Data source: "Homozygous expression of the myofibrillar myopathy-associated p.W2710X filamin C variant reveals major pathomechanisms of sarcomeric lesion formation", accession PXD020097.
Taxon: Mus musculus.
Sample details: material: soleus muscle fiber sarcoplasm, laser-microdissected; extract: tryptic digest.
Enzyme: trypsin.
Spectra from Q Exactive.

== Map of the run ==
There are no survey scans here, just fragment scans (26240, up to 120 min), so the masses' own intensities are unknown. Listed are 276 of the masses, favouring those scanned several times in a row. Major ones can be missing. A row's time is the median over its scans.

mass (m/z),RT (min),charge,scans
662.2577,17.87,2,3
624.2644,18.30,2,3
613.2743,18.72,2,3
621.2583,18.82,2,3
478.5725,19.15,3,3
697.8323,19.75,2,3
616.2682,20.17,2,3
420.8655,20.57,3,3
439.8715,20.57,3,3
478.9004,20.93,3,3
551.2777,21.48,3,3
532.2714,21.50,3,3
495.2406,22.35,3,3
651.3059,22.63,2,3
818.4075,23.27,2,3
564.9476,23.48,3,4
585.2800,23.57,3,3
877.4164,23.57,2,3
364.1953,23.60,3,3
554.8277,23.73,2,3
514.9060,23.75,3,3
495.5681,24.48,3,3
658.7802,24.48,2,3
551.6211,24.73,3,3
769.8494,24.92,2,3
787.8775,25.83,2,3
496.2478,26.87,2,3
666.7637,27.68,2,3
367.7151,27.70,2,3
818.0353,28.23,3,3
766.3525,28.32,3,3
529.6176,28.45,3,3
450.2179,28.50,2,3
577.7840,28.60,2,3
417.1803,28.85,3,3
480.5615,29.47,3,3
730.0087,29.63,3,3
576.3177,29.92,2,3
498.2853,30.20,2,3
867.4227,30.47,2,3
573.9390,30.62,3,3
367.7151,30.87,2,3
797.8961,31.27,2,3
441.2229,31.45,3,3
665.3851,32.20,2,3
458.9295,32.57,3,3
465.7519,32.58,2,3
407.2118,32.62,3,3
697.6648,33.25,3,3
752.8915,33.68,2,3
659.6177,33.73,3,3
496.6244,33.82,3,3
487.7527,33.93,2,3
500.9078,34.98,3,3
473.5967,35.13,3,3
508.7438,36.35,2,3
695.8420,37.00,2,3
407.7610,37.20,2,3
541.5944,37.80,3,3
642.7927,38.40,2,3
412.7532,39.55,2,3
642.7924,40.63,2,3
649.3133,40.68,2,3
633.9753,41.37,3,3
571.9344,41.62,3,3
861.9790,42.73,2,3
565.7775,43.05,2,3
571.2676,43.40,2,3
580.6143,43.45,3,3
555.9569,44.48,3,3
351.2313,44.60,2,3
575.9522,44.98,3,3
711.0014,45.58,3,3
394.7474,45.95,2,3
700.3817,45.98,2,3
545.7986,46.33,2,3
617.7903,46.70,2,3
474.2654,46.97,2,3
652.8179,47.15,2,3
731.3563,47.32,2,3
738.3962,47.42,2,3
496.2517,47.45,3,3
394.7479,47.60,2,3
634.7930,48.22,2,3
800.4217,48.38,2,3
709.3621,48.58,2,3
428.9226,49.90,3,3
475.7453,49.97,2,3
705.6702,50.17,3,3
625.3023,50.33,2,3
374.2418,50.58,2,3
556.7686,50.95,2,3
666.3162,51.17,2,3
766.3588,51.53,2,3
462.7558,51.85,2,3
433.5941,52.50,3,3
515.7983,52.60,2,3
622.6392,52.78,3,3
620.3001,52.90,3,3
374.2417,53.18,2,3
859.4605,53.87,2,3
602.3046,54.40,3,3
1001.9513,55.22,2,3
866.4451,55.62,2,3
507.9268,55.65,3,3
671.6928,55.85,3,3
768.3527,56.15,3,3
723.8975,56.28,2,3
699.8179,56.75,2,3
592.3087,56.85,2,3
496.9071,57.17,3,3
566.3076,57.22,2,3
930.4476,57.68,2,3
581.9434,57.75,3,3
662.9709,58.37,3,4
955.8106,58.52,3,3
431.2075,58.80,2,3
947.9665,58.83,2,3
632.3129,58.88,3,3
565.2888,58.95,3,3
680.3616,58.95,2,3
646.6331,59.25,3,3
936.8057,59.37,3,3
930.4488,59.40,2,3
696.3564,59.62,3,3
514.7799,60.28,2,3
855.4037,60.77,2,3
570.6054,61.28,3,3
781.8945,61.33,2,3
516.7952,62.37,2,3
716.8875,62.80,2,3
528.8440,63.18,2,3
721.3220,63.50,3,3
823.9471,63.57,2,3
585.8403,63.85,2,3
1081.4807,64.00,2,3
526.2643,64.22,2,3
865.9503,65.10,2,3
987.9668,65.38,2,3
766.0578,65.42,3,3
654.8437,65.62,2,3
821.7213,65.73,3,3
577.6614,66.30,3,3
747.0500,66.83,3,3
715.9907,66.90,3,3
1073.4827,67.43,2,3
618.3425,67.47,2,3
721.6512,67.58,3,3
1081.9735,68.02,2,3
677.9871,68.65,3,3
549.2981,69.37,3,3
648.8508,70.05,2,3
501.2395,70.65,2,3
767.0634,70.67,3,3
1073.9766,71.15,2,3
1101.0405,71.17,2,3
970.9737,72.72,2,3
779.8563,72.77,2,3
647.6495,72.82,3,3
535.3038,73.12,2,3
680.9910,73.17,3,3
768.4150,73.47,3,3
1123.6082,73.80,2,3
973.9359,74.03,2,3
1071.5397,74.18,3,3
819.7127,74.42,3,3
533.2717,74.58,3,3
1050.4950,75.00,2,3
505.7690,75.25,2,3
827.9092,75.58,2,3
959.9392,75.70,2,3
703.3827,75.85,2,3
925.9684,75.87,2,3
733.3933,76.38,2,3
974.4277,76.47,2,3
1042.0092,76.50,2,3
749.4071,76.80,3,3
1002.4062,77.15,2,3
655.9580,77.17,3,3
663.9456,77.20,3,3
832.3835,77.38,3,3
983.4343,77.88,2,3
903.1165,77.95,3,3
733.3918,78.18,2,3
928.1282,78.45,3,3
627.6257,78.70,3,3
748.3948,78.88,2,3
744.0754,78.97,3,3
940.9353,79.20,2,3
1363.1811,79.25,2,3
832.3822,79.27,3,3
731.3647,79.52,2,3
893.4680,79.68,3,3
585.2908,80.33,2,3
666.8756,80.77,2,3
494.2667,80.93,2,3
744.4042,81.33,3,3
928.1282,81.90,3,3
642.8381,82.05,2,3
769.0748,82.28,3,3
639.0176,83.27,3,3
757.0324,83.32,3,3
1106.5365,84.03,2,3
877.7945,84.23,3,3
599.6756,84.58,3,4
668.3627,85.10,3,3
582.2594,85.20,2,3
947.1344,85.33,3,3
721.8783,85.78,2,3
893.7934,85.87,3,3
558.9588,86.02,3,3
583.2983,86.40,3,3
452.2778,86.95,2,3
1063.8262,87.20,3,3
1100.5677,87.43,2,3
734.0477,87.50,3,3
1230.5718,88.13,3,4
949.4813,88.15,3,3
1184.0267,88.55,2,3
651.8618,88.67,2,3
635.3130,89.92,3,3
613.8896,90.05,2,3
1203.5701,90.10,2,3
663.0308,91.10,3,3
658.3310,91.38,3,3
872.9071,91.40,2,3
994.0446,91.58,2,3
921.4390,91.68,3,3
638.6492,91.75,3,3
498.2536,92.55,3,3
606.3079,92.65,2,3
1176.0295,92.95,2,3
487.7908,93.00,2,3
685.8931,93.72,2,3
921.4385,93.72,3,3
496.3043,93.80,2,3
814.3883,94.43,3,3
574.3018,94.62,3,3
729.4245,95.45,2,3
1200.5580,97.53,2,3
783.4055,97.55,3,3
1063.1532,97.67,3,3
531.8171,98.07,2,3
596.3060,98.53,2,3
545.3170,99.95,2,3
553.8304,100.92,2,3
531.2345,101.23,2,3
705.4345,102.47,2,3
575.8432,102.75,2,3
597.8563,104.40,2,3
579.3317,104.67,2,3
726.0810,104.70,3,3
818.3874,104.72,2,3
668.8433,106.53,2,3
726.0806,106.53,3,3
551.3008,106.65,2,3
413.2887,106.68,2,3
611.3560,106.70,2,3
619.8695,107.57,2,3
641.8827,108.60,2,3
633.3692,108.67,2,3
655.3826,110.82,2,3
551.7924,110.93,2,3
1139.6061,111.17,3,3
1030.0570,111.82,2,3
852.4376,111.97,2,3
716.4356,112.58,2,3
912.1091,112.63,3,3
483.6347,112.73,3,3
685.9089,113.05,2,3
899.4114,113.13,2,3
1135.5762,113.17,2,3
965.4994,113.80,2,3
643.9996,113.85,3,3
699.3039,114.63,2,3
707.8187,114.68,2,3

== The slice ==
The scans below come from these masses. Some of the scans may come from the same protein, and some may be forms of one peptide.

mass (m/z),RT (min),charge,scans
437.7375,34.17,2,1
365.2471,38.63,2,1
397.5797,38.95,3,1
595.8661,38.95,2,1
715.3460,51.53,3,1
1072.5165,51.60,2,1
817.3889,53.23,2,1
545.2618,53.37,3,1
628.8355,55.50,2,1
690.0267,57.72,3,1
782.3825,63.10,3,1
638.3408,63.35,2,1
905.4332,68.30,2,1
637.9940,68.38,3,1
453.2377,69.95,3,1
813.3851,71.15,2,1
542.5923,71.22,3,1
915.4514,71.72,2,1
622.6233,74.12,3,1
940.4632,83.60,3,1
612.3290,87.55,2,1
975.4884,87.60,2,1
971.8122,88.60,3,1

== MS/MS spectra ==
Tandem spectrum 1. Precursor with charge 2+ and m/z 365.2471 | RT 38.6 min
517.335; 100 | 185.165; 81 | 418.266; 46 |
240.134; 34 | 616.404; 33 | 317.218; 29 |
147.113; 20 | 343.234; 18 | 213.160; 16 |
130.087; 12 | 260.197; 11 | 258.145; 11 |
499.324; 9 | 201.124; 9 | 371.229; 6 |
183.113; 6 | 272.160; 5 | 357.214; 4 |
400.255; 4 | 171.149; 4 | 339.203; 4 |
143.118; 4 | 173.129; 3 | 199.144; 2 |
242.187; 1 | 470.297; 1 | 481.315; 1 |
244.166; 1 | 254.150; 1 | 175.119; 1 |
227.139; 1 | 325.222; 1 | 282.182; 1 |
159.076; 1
Peak labels: 147.113 = y(1); 260.197 = y(2); 317.218 = y(3); 418.266 = y(4); 517.335 = y(5); 616.404 = y(6); 213.160 = b(2); 470.297 = b(5); 130.087 = y(1)-17; 242.187 = y(2)-18; 400.255 = y(4)-18; 201.124 = y(4)-17^2; 499.324 = y(5)-18; 185.165 = a(2); 159.076 = internal TG; 171.149 = internal VV-28; 199.144 = internal VV; 240.134 = internal VTG-18; 254.150 = internal TGL-18; 258.145 = internal VTG; 272.160 = internal TGL; 357.214 = internal VVTG; 371.229 = internal VTGL
Possible peptides:
  LVVTGLK (prob. 99%)
Source protein: Titin (Ttn, A2ASS6)

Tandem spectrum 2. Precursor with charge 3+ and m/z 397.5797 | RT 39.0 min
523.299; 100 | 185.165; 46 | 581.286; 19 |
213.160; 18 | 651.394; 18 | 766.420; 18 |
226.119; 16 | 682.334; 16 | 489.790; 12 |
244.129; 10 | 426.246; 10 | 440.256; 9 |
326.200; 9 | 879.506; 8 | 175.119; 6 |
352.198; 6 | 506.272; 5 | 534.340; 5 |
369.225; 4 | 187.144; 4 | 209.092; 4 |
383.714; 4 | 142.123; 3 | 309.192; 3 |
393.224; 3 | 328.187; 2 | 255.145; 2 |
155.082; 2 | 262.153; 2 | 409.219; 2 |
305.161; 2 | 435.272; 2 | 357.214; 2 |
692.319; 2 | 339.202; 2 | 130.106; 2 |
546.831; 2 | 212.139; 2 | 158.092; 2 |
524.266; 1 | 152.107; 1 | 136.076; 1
Peak labels: 175.119 = y(1); 369.225 = y(3); 426.246 = y(4); 523.299 = y(5); 262.153 = y(5)^2; 651.394 = y(6); 326.200 = y(6)^2; 766.420 = y(7); 383.714 = y(7)^2; 879.506 = y(8); 440.256 = y(8)^2; 489.790 = y(9)^2; 213.160 = b(2); 158.092 = y(1)-17; 255.145 = y(2)-17; 352.198 = y(3)-17; 409.219 = y(4)-17; 506.272 = y(5)-17; 185.165 = a(2); 155.082 = internal PG; 244.129 = internal DK; 328.187 = internal VLD; 357.214 = internal LDK
Possible peptides:
  VLVLDKPGPPR (prob. 99%)
Source protein: Titin (Ttn, A2ASS6)

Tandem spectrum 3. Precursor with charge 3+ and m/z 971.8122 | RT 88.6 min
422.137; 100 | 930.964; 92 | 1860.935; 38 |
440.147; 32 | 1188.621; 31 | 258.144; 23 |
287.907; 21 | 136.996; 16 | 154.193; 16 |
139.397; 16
Peak labels: 1860.935 = y(17); 930.964 = y(17)^2; 440.147 = b(3); 258.144 = y(2)-18; 422.137 = b(3)-18
Possible peptides:
  EYM[Oxidation]VISWKPPLDDGGSEITNYIIEK (prob. 60%)
Source protein: Titin (Ttn, A2ASS6), if the peptide is right

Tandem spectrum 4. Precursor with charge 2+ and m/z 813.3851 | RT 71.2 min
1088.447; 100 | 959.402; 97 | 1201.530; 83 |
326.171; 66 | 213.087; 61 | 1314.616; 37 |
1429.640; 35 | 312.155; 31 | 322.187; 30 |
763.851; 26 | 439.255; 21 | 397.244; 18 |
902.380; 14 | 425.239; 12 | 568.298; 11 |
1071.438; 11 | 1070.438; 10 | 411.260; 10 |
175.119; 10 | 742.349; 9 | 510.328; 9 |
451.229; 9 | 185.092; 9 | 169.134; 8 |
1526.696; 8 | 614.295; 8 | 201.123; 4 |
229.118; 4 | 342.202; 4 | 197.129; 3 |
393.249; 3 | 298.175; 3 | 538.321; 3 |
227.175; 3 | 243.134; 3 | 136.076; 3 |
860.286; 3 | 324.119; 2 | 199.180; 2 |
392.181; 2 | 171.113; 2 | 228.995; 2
Peak labels: 175.119 = y(1); 322.187 = y(2); 451.229 = y(3); 614.295 = y(4); 742.349 = y(5); 902.380 = y(6); 959.402 = y(7); 1088.447 = y(8); 1201.530 = y(9); 1314.616 = y(10); 1429.640 = y(11); 1526.696 = y(12); 763.851 = y(12)^2; 197.129 = b(2); 312.155 = b(3); 425.239 = b(4); 538.321 = b(5); 1070.438 = y(8)-18; 169.134 = a(2); 397.244 = a(4); 510.328 = a(5); 185.092 = internal PD-28; 199.180 = internal LL-28; 201.123 = internal DL-28; 213.087 = internal PD; 227.175 = internal LL; 229.118 = internal DL; 243.134 = internal LE; 326.171 = internal PDL; 342.202 = internal DLL; 439.255 = internal PDLL; 568.298 = internal PDLLE; 136.076 = Y immonium; 1071.438 = y(8)-18 iso1
Possible peptides:
  VPDLLEGC[Carbamidomethyl]QYEFR (prob. 99%)
Source protein: Titin (Ttn, A2ASS6)

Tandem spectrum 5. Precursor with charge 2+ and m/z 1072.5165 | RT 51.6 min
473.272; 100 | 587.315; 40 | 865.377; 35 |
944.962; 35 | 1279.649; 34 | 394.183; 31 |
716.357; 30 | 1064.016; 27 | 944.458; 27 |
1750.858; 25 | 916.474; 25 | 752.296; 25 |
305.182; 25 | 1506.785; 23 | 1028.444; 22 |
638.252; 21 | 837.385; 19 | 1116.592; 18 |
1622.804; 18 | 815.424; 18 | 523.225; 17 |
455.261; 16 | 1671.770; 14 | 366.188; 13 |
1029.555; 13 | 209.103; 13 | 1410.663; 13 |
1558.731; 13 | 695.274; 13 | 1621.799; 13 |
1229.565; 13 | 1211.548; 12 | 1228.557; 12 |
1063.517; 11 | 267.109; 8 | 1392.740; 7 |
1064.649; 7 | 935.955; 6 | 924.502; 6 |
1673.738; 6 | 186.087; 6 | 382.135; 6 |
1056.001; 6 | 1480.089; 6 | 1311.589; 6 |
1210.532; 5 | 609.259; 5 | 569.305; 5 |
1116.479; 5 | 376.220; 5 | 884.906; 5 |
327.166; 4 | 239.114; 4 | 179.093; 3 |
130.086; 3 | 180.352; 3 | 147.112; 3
Peak labels: 147.112 = y(1); 305.182 = y(3); 376.220 = y(4); 473.272 = y(5); 587.315 = y(6); 716.357 = y(7); 815.424 = y(8); 916.474 = y(9); 1029.555 = y(10); 1116.592 = y(11); 1279.649 = y(12); 1392.740 = y(13); 1506.785 = y(15); 1621.799 = y(16); 1750.858 = y(17); 944.458 = y(18)^2; 186.087 = b(2); 394.183 = b(4); 523.225 = b(5); 638.252 = b(6); 695.274 = b(7); 752.296 = b(8); 865.377 = b(9); 1028.444 = b(10); 1228.557 = b(12); 1671.770 = b(16); 884.906 = b(17)^2; 130.086 = y(1)-17; 455.261 = y(5)-18; 569.305 = y(6)-18; 935.955 = y(18)-17^2; 239.114 = b(3)-18; 1311.589 = b(13)-18; 1410.663 = b(14)-18; 366.188 = a(4); 837.385 = a(9); 1063.517 = prec-18^2; 1064.016 = prec-17^2; 209.103 = internal AH; 267.109 = internal HE; 327.166 = internal PAGT; 382.135 = internal HED; 944.962 = y(18)^2 iso1; 1229.565 = b(12) iso1; 1622.804 = y(16) iso1
Possible peptides:
  NAAHEDGGIYSLTVENPAGTK (prob. 99%)
Source protein: Titin (Ttn, A2ASS6)

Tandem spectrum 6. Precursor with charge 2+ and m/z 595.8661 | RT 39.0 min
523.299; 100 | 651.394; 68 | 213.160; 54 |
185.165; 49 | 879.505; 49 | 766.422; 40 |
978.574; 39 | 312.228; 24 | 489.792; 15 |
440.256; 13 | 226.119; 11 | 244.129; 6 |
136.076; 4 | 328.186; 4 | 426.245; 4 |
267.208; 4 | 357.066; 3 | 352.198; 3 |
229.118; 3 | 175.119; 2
Same neutral mass as scan 2, in a different charge state and at about the same time. The peaks in common include scan 2's y(1), y(4), y(5), y(6), y(7), y(8), y(8)^2 and y(9)^2.
Peak labels: 175.119 = y(1); 426.245 = y(4); 523.299 = y(5); 651.394 = y(6); 766.422 = y(7); 879.505 = y(8); 440.256 = y(8)^2; 978.574 = y(9); 489.792 = y(9)^2; 213.160 = b(2); 312.228 = b(3); 352.198 = y(3)-17; 185.165 = a(2); 229.118 = internal LD; 244.129 = internal DK; 328.186 = internal VLD
Possible peptides:
  VLVLDKPGPPR (prob. 99%)
Source protein: Titin (Ttn, A2ASS6)

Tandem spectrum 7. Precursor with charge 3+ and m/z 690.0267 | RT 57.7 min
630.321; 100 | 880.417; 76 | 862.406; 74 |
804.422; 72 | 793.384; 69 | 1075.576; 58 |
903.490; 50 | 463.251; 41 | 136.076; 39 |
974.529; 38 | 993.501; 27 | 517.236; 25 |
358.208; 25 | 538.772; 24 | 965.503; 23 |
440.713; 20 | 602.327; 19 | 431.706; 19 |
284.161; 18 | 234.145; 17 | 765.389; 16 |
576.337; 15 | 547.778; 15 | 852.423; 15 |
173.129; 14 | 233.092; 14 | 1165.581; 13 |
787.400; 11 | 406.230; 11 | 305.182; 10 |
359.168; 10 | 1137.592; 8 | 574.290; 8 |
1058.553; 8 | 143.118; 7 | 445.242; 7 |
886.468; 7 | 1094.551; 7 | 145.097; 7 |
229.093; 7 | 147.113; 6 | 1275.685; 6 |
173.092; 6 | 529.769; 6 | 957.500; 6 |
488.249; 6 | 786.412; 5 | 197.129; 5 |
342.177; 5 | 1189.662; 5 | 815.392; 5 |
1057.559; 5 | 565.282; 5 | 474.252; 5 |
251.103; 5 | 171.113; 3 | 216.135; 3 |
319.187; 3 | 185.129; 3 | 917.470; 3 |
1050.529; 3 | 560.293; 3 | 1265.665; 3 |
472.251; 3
Peak labels: 147.113 = y(1); 234.145 = y(2); 305.182 = y(3); 406.230 = y(4); 463.251 = y(5); 576.337 = y(6); 804.422 = y(8); 903.490 = y(9); 974.529 = y(10); 1075.576 = y(11); 1275.685 = y(13); 359.168 = b(3); 517.236 = b(5); 630.321 = b(6); 793.384 = b(7); 880.417 = b(8); 440.713 = b(8)^2; 993.501 = b(9); 1094.551 = b(10); 547.778 = b(10)^2; 1165.581 = b(11); 216.135 = y(2)-18; 445.242 = y(5)-18; 786.412 = y(8)-18; 787.400 = y(8)-17; 886.468 = y(9)-17; 957.500 = y(10)-17; 1057.559 = y(11)-18; 1058.553 = y(11)-17; 862.406 = b(8)-18; 431.706 = b(8)-18^2; 488.249 = b(9)-18^2; 538.772 = b(10)-18^2; 574.290 = b(11)-18^2; 602.327 = a(6); 765.389 = a(7); 852.423 = a(8); 965.503 = a(9); 1137.592 = a(11); 143.118 = internal GL-28; 145.097 = internal TA-28; 171.113 = internal GL; 173.092 = internal TA; 229.093 = internal NN; 233.092 = internal YS-18; 251.103 = internal YS; 342.177 = internal NNL; 136.076 = Y immonium
Possible peptides:
  RSDTGLYSITAVNNLGTASK (prob. 99%)
Source protein: Titin (Ttn, A2ASS6)

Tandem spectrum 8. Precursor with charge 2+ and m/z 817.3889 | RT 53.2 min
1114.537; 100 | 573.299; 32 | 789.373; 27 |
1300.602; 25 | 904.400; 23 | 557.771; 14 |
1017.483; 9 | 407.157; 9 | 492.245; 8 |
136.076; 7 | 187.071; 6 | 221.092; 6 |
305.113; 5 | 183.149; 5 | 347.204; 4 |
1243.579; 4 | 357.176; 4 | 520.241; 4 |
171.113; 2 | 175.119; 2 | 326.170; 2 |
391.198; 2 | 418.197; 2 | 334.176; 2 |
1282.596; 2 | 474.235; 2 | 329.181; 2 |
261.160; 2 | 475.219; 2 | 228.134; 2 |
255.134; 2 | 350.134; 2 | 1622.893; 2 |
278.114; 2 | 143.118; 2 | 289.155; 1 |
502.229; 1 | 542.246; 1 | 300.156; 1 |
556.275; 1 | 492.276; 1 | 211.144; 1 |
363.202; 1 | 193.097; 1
Peak labels: 175.119 = y(1); 347.204 = y(3); 573.299 = y(5); 789.373 = y(7); 904.400 = y(8); 1017.483 = y(9); 1114.537 = y(10); 557.771 = y(10)^2; 1243.579 = y(11); 1300.602 = y(12); 221.092 = b(2); 334.176 = b(3); 391.198 = b(4); 520.241 = b(5); 556.275 = y(5)-17; 1282.596 = y(12)-18; 502.229 = b(5)-18; 193.097 = a(2); 363.202 = a(4); 492.245 = a(5); 143.118 = internal GI-28; 171.113 = internal GI; 183.149 = internal PL-28; 187.071 = internal GE; 211.144 = internal PL; 228.134 = internal GIG; 300.156 = internal IGE; 326.170 = internal PLD; 357.176 = internal GIGE; 542.246 = internal PLDSE; 136.076 = Y immonium
Possible peptides:
  YGIGEPLDSEPETAR (prob. 99%)
Source protein: Titin (Ttn, A2ASS6)

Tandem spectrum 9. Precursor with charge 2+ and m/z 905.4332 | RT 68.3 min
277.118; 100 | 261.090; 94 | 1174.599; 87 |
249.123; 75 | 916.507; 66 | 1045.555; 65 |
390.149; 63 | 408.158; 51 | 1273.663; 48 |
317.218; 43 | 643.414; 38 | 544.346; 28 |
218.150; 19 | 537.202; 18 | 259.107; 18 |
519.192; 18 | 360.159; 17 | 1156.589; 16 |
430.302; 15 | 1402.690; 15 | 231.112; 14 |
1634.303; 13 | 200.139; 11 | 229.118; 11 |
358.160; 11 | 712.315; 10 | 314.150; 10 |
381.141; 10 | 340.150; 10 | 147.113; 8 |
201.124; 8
Peak labels: 147.113 = y(1); 218.150 = y(2); 317.218 = y(3); 430.302 = y(4); 544.346 = y(5); 643.414 = y(6); 916.507 = y(9); 1045.555 = y(10); 1174.599 = y(11); 1273.663 = y(12); 277.118 = b(2); 408.158 = b(3); 537.202 = b(4); 200.139 = y(2)-18; 201.124 = y(2)-17; 1156.589 = y(11)-18; 259.107 = b(2)-18; 390.149 = b(3)-18; 519.192 = b(4)-18; 249.123 = a(2); 229.118 = internal EV; 261.090 = internal ME; 340.150 = internal EVE-18; 358.160 = internal EVE; 360.159 = internal MEV
Possible peptides:
  EFMEVEEGTDVNIVAK (prob. 99%)
Source protein: Titin (Ttn, A2ASS6)

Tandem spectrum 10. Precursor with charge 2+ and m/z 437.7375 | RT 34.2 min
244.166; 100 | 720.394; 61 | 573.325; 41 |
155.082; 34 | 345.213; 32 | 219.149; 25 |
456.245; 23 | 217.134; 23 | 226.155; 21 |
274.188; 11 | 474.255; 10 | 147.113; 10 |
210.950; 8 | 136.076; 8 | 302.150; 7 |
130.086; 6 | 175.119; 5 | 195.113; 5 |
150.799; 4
Peak labels: 147.113 = y(1); 244.166 = y(2); 345.213 = y(3); 474.255 = y(4); 573.325 = y(5); 720.394 = y(6); 155.082 = b(2); 302.150 = b(3); 130.086 = y(1)-17; 226.155 = y(2)-18; 456.245 = y(4)-18
Possible peptides:
  GPFVETPK (prob. 99%)
Source protein: Titin (Ttn, A2ASS6)

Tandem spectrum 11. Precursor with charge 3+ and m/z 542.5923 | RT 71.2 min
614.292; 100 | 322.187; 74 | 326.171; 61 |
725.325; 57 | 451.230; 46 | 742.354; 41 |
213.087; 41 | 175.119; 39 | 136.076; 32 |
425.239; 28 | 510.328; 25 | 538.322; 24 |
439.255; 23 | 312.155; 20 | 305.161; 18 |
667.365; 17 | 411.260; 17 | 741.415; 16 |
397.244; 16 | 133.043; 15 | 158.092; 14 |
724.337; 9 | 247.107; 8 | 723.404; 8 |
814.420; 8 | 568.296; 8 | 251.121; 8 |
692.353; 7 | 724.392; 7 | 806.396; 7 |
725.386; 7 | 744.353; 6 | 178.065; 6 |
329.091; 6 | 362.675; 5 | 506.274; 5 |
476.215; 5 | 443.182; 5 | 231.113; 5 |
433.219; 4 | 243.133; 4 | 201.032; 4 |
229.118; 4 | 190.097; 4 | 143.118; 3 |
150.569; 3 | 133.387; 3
Same neutral mass as scan 4, in a different charge state and at about the same time. Recurring here: scan 4's b(3), b(4), b(5), y(1), y(2), y(3), y(4) and y(5).
Peak labels: 175.119 = y(1); 322.187 = y(2); 451.230 = y(3); 614.292 = y(4); 742.354 = y(5); 312.155 = b(3); 425.239 = b(4); 538.322 = b(5); 667.365 = b(6); 724.392 = b(7); 158.092 = y(1)-17; 305.161 = y(2)-17; 433.219 = y(3)-18; 724.337 = y(5)-18; 725.325 = y(5)-17; 362.675 = y(5)-18^2; 443.182 = y(6)-17^2; 397.244 = a(4); 510.328 = a(5); 213.087 = internal PD; 229.118 = internal DL; 243.133 = internal LE; 326.171 = internal PDL; 439.255 = internal PDLL; 568.296 = internal PDLLE; 133.043 = C(cam) immonium; 136.076 = Y immonium
Possible peptides:
  VPDLLEGC[Carbamidomethyl]QYEFR (prob. 99%)
Source protein: Titin (Ttn, A2ASS6)

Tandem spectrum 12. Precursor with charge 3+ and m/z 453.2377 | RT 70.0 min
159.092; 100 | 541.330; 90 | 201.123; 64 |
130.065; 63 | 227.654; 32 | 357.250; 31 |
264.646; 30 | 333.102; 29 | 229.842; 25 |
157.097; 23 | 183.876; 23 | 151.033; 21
Peak labels: 357.250 = y(3); 227.654 = y(4)^2; 541.330 = y(5); 159.092 = W immonium
Possible peptides:
  SSVDLEWSPPLK (prob. 90%)
Source protein: Titin (Ttn, A2ASS6)

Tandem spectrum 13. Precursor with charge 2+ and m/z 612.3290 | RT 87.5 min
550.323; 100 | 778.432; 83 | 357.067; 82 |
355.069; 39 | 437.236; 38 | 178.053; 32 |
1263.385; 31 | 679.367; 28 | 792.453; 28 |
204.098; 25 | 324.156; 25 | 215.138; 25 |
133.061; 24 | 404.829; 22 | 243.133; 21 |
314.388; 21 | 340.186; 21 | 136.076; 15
Peak labels: 133.061 = y(1); 204.098 = y(2); 243.133 = b(2); 340.186 = b(3); 437.236 = b(4); 679.367 = b(6); 792.453 = b(7); 215.138 = a(2); 324.156 = internal EPP; 550.323 = internal PPELI
Possible peptides:
  LEPPELILDAN (prob. 99%)
Source protein: Titin (Ttn, A2ASS6)

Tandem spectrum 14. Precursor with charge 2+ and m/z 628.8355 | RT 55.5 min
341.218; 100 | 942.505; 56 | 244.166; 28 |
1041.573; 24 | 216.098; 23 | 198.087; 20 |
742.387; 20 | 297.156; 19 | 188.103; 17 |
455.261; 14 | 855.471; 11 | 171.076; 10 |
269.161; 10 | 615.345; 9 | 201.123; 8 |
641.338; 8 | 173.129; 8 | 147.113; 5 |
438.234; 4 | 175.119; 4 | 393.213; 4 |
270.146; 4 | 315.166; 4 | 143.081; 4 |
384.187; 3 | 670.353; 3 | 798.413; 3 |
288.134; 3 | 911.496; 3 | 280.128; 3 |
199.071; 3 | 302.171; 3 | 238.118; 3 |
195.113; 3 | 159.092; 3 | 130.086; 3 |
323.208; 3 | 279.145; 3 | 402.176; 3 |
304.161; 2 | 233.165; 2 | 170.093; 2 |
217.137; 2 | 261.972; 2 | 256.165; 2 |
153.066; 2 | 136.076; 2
Peak labels: 147.113 = y(1); 244.166 = y(2); 341.218 = y(3); 455.261 = y(4); 641.338 = y(5); 742.387 = y(6); 855.471 = y(7); 942.505 = y(8); 1041.573 = y(9); 216.098 = b(2); 315.166 = b(3); 130.086 = y(1)-17; 323.208 = y(3)-18; 438.234 = y(4)-17; 198.087 = b(2)-18; 199.071 = b(2)-17; 297.156 = b(3)-18; 384.187 = b(4)-18; 188.103 = a(2); 173.129 = internal TV-28; 195.113 = internal PP; 201.123 = internal TV; 288.134 = internal TW; 302.171 = internal SLT; 402.176 = internal TWN; 159.092 = W immonium
Possible peptides:
  NTVSLTWNPPK (prob. 99%)
Source protein: Titin (Ttn, A2ASS6)

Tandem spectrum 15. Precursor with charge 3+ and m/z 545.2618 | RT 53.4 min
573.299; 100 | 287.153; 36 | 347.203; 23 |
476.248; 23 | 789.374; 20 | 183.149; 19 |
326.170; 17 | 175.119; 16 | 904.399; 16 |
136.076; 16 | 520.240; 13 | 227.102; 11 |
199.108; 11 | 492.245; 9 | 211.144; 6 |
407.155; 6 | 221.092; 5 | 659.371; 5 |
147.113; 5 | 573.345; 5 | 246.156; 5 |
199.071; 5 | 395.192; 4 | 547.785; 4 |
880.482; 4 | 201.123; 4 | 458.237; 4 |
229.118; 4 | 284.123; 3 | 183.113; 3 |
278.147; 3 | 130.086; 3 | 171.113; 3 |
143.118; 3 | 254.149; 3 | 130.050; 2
Same neutral mass as scan 8, at another charge and at about the same time. Shared peaks include scan 8's b(2), b(5), y(1), y(3), y(5), y(7) and y(8).
Peak labels: 175.119 = y(1); 246.156 = y(2); 347.203 = y(3); 476.248 = y(4); 573.299 = y(5); 287.153 = y(5)^2; 789.374 = y(7); 395.192 = y(7)^2; 904.399 = y(8); 221.092 = b(2); 520.240 = b(5); 458.237 = y(4)-18; 278.147 = y(5)-18^2; 492.245 = a(5); 143.118 = internal GI-28; 171.113 = internal GI; 183.149 = internal PL-28; 199.108 = internal EP-28; 201.123 = internal LD-28; 211.144 = internal PL; 227.102 = internal EP; 229.118 = internal LD; 284.123 = internal GEP; 326.170 = internal PLD; 136.076 = Y immonium
Possible peptides:
  YGIGEPLDSEPETAR (prob. 99%)
Source protein: Titin (Ttn, A2ASS6)

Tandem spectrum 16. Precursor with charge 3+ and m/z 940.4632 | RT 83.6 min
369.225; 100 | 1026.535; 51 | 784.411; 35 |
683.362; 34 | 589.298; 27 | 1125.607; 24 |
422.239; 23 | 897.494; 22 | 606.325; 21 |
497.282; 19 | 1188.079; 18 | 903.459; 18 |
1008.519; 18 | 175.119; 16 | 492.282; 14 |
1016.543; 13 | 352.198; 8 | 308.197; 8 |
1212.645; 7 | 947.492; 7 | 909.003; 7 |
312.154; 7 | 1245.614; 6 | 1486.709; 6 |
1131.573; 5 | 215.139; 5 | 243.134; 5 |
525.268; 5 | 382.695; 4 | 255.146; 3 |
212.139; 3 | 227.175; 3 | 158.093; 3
Peak labels: 175.119 = y(1); 369.225 = y(3); 497.282 = y(4); 683.362 = y(5); 784.411 = y(6); 897.494 = y(7); 1026.535 = y(8); 1125.607 = y(9); 1212.645 = y(10); 1486.709 = y(12); 492.282 = b(5); 606.325 = b(6); 903.459 = b(9); 1016.543 = b(10); 1131.573 = b(11); 158.093 = y(1)-17; 255.146 = y(2)-17; 352.198 = y(3)-17; 1008.519 = y(8)-18; 589.298 = b(6)-17; 215.139 = internal LT; 243.134 = internal EL; 308.197 = internal PPI; 422.239 = internal PPIN
Possible peptides:
  PSPPINPEAIDTTC[Carbamidomethyl]NSVELTWQPPR (prob. 99%)
Source protein: Titin (Ttn, A2ASS6)

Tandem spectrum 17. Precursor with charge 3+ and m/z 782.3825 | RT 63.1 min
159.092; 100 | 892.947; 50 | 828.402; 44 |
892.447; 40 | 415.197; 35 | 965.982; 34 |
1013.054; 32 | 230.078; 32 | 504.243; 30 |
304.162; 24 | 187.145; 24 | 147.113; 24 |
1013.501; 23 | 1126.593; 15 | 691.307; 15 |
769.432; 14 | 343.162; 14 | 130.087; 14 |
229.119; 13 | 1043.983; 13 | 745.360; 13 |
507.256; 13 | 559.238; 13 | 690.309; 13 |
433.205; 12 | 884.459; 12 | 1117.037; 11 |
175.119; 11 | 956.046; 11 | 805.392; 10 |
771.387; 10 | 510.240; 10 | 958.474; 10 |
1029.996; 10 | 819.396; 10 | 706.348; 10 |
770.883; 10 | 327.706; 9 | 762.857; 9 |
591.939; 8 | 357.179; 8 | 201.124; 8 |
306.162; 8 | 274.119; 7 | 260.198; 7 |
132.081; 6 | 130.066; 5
Peak labels: 147.113 = y(1); 260.198 = y(2); 327.706 = y(5)^2; 769.432 = y(6); 884.459 = y(7); 1013.501 = y(8); 507.256 = y(8)^2; 1126.593 = y(9); 770.883 = y(13)^2; 828.402 = y(14)^2; 892.447 = y(15)^2; 965.982 = y(16)^2; 706.348 = y(17)^3; 229.119 = b(2); 415.197 = b(3); 805.392 = b(6); 130.087 = y(1)-17; 819.396 = y(14)-18^2; 201.124 = a(2); 510.240 = internal DRTH; 159.092 = W immonium; 771.387 = y(13)^2 iso1; 892.947 = y(15)^2 iso1
Possible peptides:
  IDWFKDEADVLEDDRTHIK (prob. 99%)
Source protein: Titin (Ttn, A2ASS6)

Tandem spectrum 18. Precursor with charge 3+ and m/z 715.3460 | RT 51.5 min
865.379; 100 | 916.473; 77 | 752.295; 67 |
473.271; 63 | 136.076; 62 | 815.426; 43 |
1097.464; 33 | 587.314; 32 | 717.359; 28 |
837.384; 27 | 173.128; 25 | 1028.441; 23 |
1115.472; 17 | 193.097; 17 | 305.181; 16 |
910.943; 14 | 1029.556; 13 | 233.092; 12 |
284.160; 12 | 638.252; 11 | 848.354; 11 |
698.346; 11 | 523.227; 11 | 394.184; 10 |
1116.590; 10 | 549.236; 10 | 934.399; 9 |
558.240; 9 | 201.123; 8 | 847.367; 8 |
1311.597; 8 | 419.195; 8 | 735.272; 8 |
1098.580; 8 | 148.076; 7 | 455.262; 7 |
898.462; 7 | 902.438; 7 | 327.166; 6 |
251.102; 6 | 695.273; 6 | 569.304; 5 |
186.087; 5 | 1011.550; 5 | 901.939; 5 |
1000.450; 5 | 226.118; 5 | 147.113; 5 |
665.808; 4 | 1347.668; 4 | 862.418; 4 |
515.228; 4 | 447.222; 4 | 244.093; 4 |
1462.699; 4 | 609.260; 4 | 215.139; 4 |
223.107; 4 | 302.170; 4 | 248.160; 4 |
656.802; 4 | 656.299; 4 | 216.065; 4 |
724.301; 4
Same neutral mass as scan 5, at another charge and at about the same time. Recurring here: that scan's y(1), y(3), y(5), y(6), y(8), y(9), y(10) and y(11).
Peak labels: 147.113 = y(1); 248.160 = y(2); 305.181 = y(3); 473.271 = y(5); 587.314 = y(6); 815.426 = y(8); 916.473 = y(9); 1029.556 = y(10); 1116.590 = y(11); 186.087 = b(2); 394.184 = b(4); 523.227 = b(5); 638.252 = b(6); 695.273 = b(7); 752.295 = b(8); 865.379 = b(9); 1028.441 = b(10); 1115.472 = b(11); 558.240 = b(11)^2; 455.262 = y(5)-18; 569.304 = y(6)-18; 698.346 = y(7)-18; 898.462 = y(9)-18; 1011.550 = y(10)-18; 1098.580 = y(11)-18; 735.272 = b(8)-17; 847.367 = b(9)-18; 848.354 = b(9)-17; 1097.464 = b(11)-18; 549.236 = b(11)-18^2; 1311.597 = b(13)-18; 656.299 = b(13)-18^2; 724.301 = a(8); 837.384 = a(9); 1000.450 = a(10); 173.128 = internal SL-28; 201.123 = internal SL; 215.139 = internal LT; 223.107 = internal YS-28; 226.118 = internal PAG; 233.092 = internal YS-18; 244.093 = internal EN; 251.102 = internal YS; 284.160 = internal SLT-18; 302.170 = internal SLT; 327.166 = internal PAGT; 136.076 = Y immonium; 656.802 = b(13)-18^2 iso1
Possible peptides:
  NAAHEDGGIYSLTVENPAGTK (prob. 99%)
Source protein: Titin (Ttn, A2ASS6)

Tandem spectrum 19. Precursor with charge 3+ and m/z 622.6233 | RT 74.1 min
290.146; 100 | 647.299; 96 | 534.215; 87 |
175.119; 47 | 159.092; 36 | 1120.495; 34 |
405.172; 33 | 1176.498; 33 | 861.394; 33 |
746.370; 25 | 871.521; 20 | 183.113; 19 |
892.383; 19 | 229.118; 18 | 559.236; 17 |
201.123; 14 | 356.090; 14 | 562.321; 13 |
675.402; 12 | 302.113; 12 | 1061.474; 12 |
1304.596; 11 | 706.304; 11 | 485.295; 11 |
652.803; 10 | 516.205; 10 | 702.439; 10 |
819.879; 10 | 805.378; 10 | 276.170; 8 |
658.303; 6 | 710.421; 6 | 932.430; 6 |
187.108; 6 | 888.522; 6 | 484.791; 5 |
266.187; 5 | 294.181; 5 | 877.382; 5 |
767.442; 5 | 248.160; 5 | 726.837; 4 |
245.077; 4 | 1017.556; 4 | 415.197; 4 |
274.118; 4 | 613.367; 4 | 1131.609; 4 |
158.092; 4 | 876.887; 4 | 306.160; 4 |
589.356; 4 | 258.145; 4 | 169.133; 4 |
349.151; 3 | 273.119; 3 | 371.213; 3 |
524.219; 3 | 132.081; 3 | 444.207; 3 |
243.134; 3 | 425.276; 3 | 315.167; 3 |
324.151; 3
Compared with scan 17, the neutral mass is about 479.28 Da lighter. The peaks in common include that scan's b(2) and b(3). Shifted by that mass, divided by the ion's charge: that scan's y(6) to 290.146 (y(2) here), y(7) to 405.172 (y(3) here), y(8) to 534.215 (y(4) here), y(15)^2 to 652.803 (y(11)^2 here).
Peak labels: 175.119 = y(1); 290.146 = y(2); 405.172 = y(3); 534.215 = y(4); 647.299 = y(5); 324.151 = y(5)^2; 746.370 = y(6); 861.394 = y(7); 932.430 = y(8); 1061.474 = y(9); 1176.498 = y(10); 1304.596 = y(11); 652.803 = y(11)^2; 876.887 = y(14)^2; 229.118 = b(2); 415.197 = b(3); 1120.495 = b(9); 158.092 = y(1)-17; 273.119 = y(2)-17; 516.205 = y(4)-18; 201.123 = a(2); 243.134 = internal LE; 245.077 = internal DE; 274.118 = internal DW-28; 276.170 = internal FK; 302.113 = internal DW; 444.207 = internal KDEA; 159.092 = W immonium; 877.382 = y(14)^2 iso1
Possible peptides:
  IDWFKDEADVLEDDR (prob. 99%)
Source protein: Titin (Ttn, A2ASS6)

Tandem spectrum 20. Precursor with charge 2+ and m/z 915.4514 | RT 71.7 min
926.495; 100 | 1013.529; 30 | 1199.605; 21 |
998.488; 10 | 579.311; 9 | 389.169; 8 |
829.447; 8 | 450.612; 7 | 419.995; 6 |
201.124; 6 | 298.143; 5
Peak labels: 829.447 = y(8); 926.495 = y(9); 1013.529 = y(10); 1199.605 = y(11); 389.169 = b(4); 579.311 = internal PPLK[Formyl]D
Possible peptides:
  SSVDLEWSPPLK[Formyl]DGGSK (prob. 30%)
Source protein: Titin (Ttn, A2ASS6), if the peptide is right

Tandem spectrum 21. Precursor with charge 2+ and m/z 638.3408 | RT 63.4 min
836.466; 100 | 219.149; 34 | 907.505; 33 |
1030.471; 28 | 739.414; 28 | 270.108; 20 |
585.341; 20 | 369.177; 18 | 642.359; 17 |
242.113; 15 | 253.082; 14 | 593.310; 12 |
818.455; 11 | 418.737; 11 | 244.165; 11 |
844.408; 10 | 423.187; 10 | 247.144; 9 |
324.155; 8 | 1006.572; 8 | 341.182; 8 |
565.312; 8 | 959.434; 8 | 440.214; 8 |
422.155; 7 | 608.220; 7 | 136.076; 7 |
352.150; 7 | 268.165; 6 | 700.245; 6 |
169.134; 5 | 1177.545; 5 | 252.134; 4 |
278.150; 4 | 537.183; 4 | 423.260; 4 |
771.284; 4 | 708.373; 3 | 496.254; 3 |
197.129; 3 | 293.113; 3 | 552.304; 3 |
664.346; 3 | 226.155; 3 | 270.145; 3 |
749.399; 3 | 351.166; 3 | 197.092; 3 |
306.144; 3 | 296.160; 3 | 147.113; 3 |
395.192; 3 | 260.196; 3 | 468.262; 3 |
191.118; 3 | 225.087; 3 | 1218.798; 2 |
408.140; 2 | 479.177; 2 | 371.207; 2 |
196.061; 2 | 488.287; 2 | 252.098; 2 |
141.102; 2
Peak labels: 147.113 = y(1); 244.165 = y(2); 488.287 = y(4); 585.341 = y(5); 642.359 = y(6); 739.414 = y(7); 836.466 = y(8); 418.737 = y(8)^2; 907.505 = y(9); 1006.572 = y(10); 270.108 = b(2); 369.177 = b(3); 440.214 = b(4); 226.155 = y(2)-18; 252.098 = b(2)-18; 351.166 = b(3)-18; 242.113 = a(2); 341.182 = a(3); 169.134 = internal PV-28; 197.129 = internal PV; 252.134 = internal PPG; 268.165 = internal PVA; 496.254 = internal PGPPF; 593.310 = internal PPGPPF
Possible peptides:
  [Carbamidomethyl]-DPVAPPGPPFPK (prob. 40%)
  D[Carbamidomethyl]PVAPPGPPFPK (prob. 20%)
These differ only in where the modification sits.
Source protein: Titin (Ttn, A2ASS6), if the peptide is right

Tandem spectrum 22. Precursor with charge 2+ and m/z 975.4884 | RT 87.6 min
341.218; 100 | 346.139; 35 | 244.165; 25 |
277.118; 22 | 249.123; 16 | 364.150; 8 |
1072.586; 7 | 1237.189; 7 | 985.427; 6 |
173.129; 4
Peak labels: 244.165 = y(2); 341.218 = y(3); 1072.586 = y(9); 277.118 = b(2); 364.150 = b(3); 346.139 = b(3)-18; 249.123 = a(2)
Possible peptides:
  FESISADQMTLSWLPPK (prob. 90%)
Source protein: Titin (Ttn, A2ASS6)

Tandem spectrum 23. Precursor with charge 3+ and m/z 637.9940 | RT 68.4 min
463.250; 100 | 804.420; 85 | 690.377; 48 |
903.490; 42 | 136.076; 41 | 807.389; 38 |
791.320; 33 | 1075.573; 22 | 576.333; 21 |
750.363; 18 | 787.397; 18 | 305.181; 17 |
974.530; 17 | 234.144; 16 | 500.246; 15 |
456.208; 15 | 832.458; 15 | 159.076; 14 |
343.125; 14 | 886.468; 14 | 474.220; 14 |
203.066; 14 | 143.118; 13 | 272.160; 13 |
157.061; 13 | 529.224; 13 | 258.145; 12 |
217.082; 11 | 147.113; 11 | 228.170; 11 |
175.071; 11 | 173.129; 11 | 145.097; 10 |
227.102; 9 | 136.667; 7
Compared with scan 7, the neutral mass is about 156.10 Da lighter. Shared peaks include that scan's y(2), y(3), y(5), y(6), y(8), y(9), y(10) and y(11). Shifted by that mass: that scan's b(3) to 203.066 (b(2) here), b(6) to 474.220 (b(5) here).
Peak labels: 147.113 = y(1); 234.144 = y(2); 305.181 = y(3); 463.250 = y(5); 576.333 = y(6); 690.377 = y(7); 804.420 = y(8); 903.490 = y(9); 974.530 = y(10); 1075.573 = y(11); 203.066 = b(2); 474.220 = b(5); 787.397 = y(8)-17; 886.468 = y(9)-17; 343.125 = b(4)-18; 456.208 = b(5)-18; 175.071 = a(2); 159.076 = internal TG; 217.082 = internal DT; 272.160 = internal TGL; 136.076 = Y immonium
Possible peptides:
  SDTGLYSITAVNNLGTASK (prob. 99%)
Source protein: Titin (Ttn, A2ASS6)

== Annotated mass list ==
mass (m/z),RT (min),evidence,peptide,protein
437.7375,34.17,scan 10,GPFVETPK,Ttn
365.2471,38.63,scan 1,LVVTGLK,Ttn
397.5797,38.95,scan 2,VLVLDKPGPPR,Ttn
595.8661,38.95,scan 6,VLVLDKPGPPR,Ttn
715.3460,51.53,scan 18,NAAHEDGGIYSLTVENPAGTK,Ttn
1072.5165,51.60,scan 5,NAAHEDGGIYSLTVENPAGTK,Ttn
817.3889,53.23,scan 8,YGIGEPLDSEPETAR,Ttn
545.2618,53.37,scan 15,YGIGEPLDSEPETAR,Ttn
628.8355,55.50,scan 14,NTVSLTWNPPK,Ttn
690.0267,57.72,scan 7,RSDTGLYSITAVNNLGTASK,Ttn
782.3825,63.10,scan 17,IDWFKDEADVLEDDRTHIK,Ttn
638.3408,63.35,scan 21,[Carbamidomethyl]-DPVAPPGPPFPK (only a guess),"Ttn, if the peptide is right"
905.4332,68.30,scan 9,EFMEVEEGTDVNIVAK,Ttn
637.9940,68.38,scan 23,SDTGLYSITAVNNLGTASK,Ttn
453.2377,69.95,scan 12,SSVDLEWSPPLK,Ttn
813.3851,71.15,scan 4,VPDLLEGC[Carbamidomethyl]QYEFR,Ttn
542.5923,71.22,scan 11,VPDLLEGC[Carbamidomethyl]QYEFR,Ttn
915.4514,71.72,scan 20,SSVDLEWSPPLK[Formyl]DGGSK (only a guess),"Ttn, if the peptide is right"
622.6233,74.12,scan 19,IDWFKDEADVLEDDR,Ttn
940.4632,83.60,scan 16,PSPPINPEAIDTTC[Carbamidomethyl]NSVELTWQPPR,Ttn
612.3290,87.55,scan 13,LEPPELILDAN,Ttn
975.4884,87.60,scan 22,FESISADQMTLSWLPPK,Ttn
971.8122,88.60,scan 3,EYM[Oxidation]VISWKPPLDDGGSEITNYIIEK (uncertain),"Ttn, if the peptide is right"

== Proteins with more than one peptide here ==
- Scans 1, 2, 4, 5, 6, 7, 8, 9, 10, 11, 12, 13, 14, 15, 16, 17, 18, 19, 22 and 23: 16 peptides of Titin (Ttn, A2ASS6). These scans cover residues 17913-17928, 17977-17996, 18015-18031, 18086-18100, 18224-18235, 18269-18275, 18520-18530, 18639-18657, 18862-18874, 18902-18926, 19002-19012, 19067-19087, 19093-19103 and 19181-19188 of its 35213 residues. Scans 3, 20 and 21 may belong here too.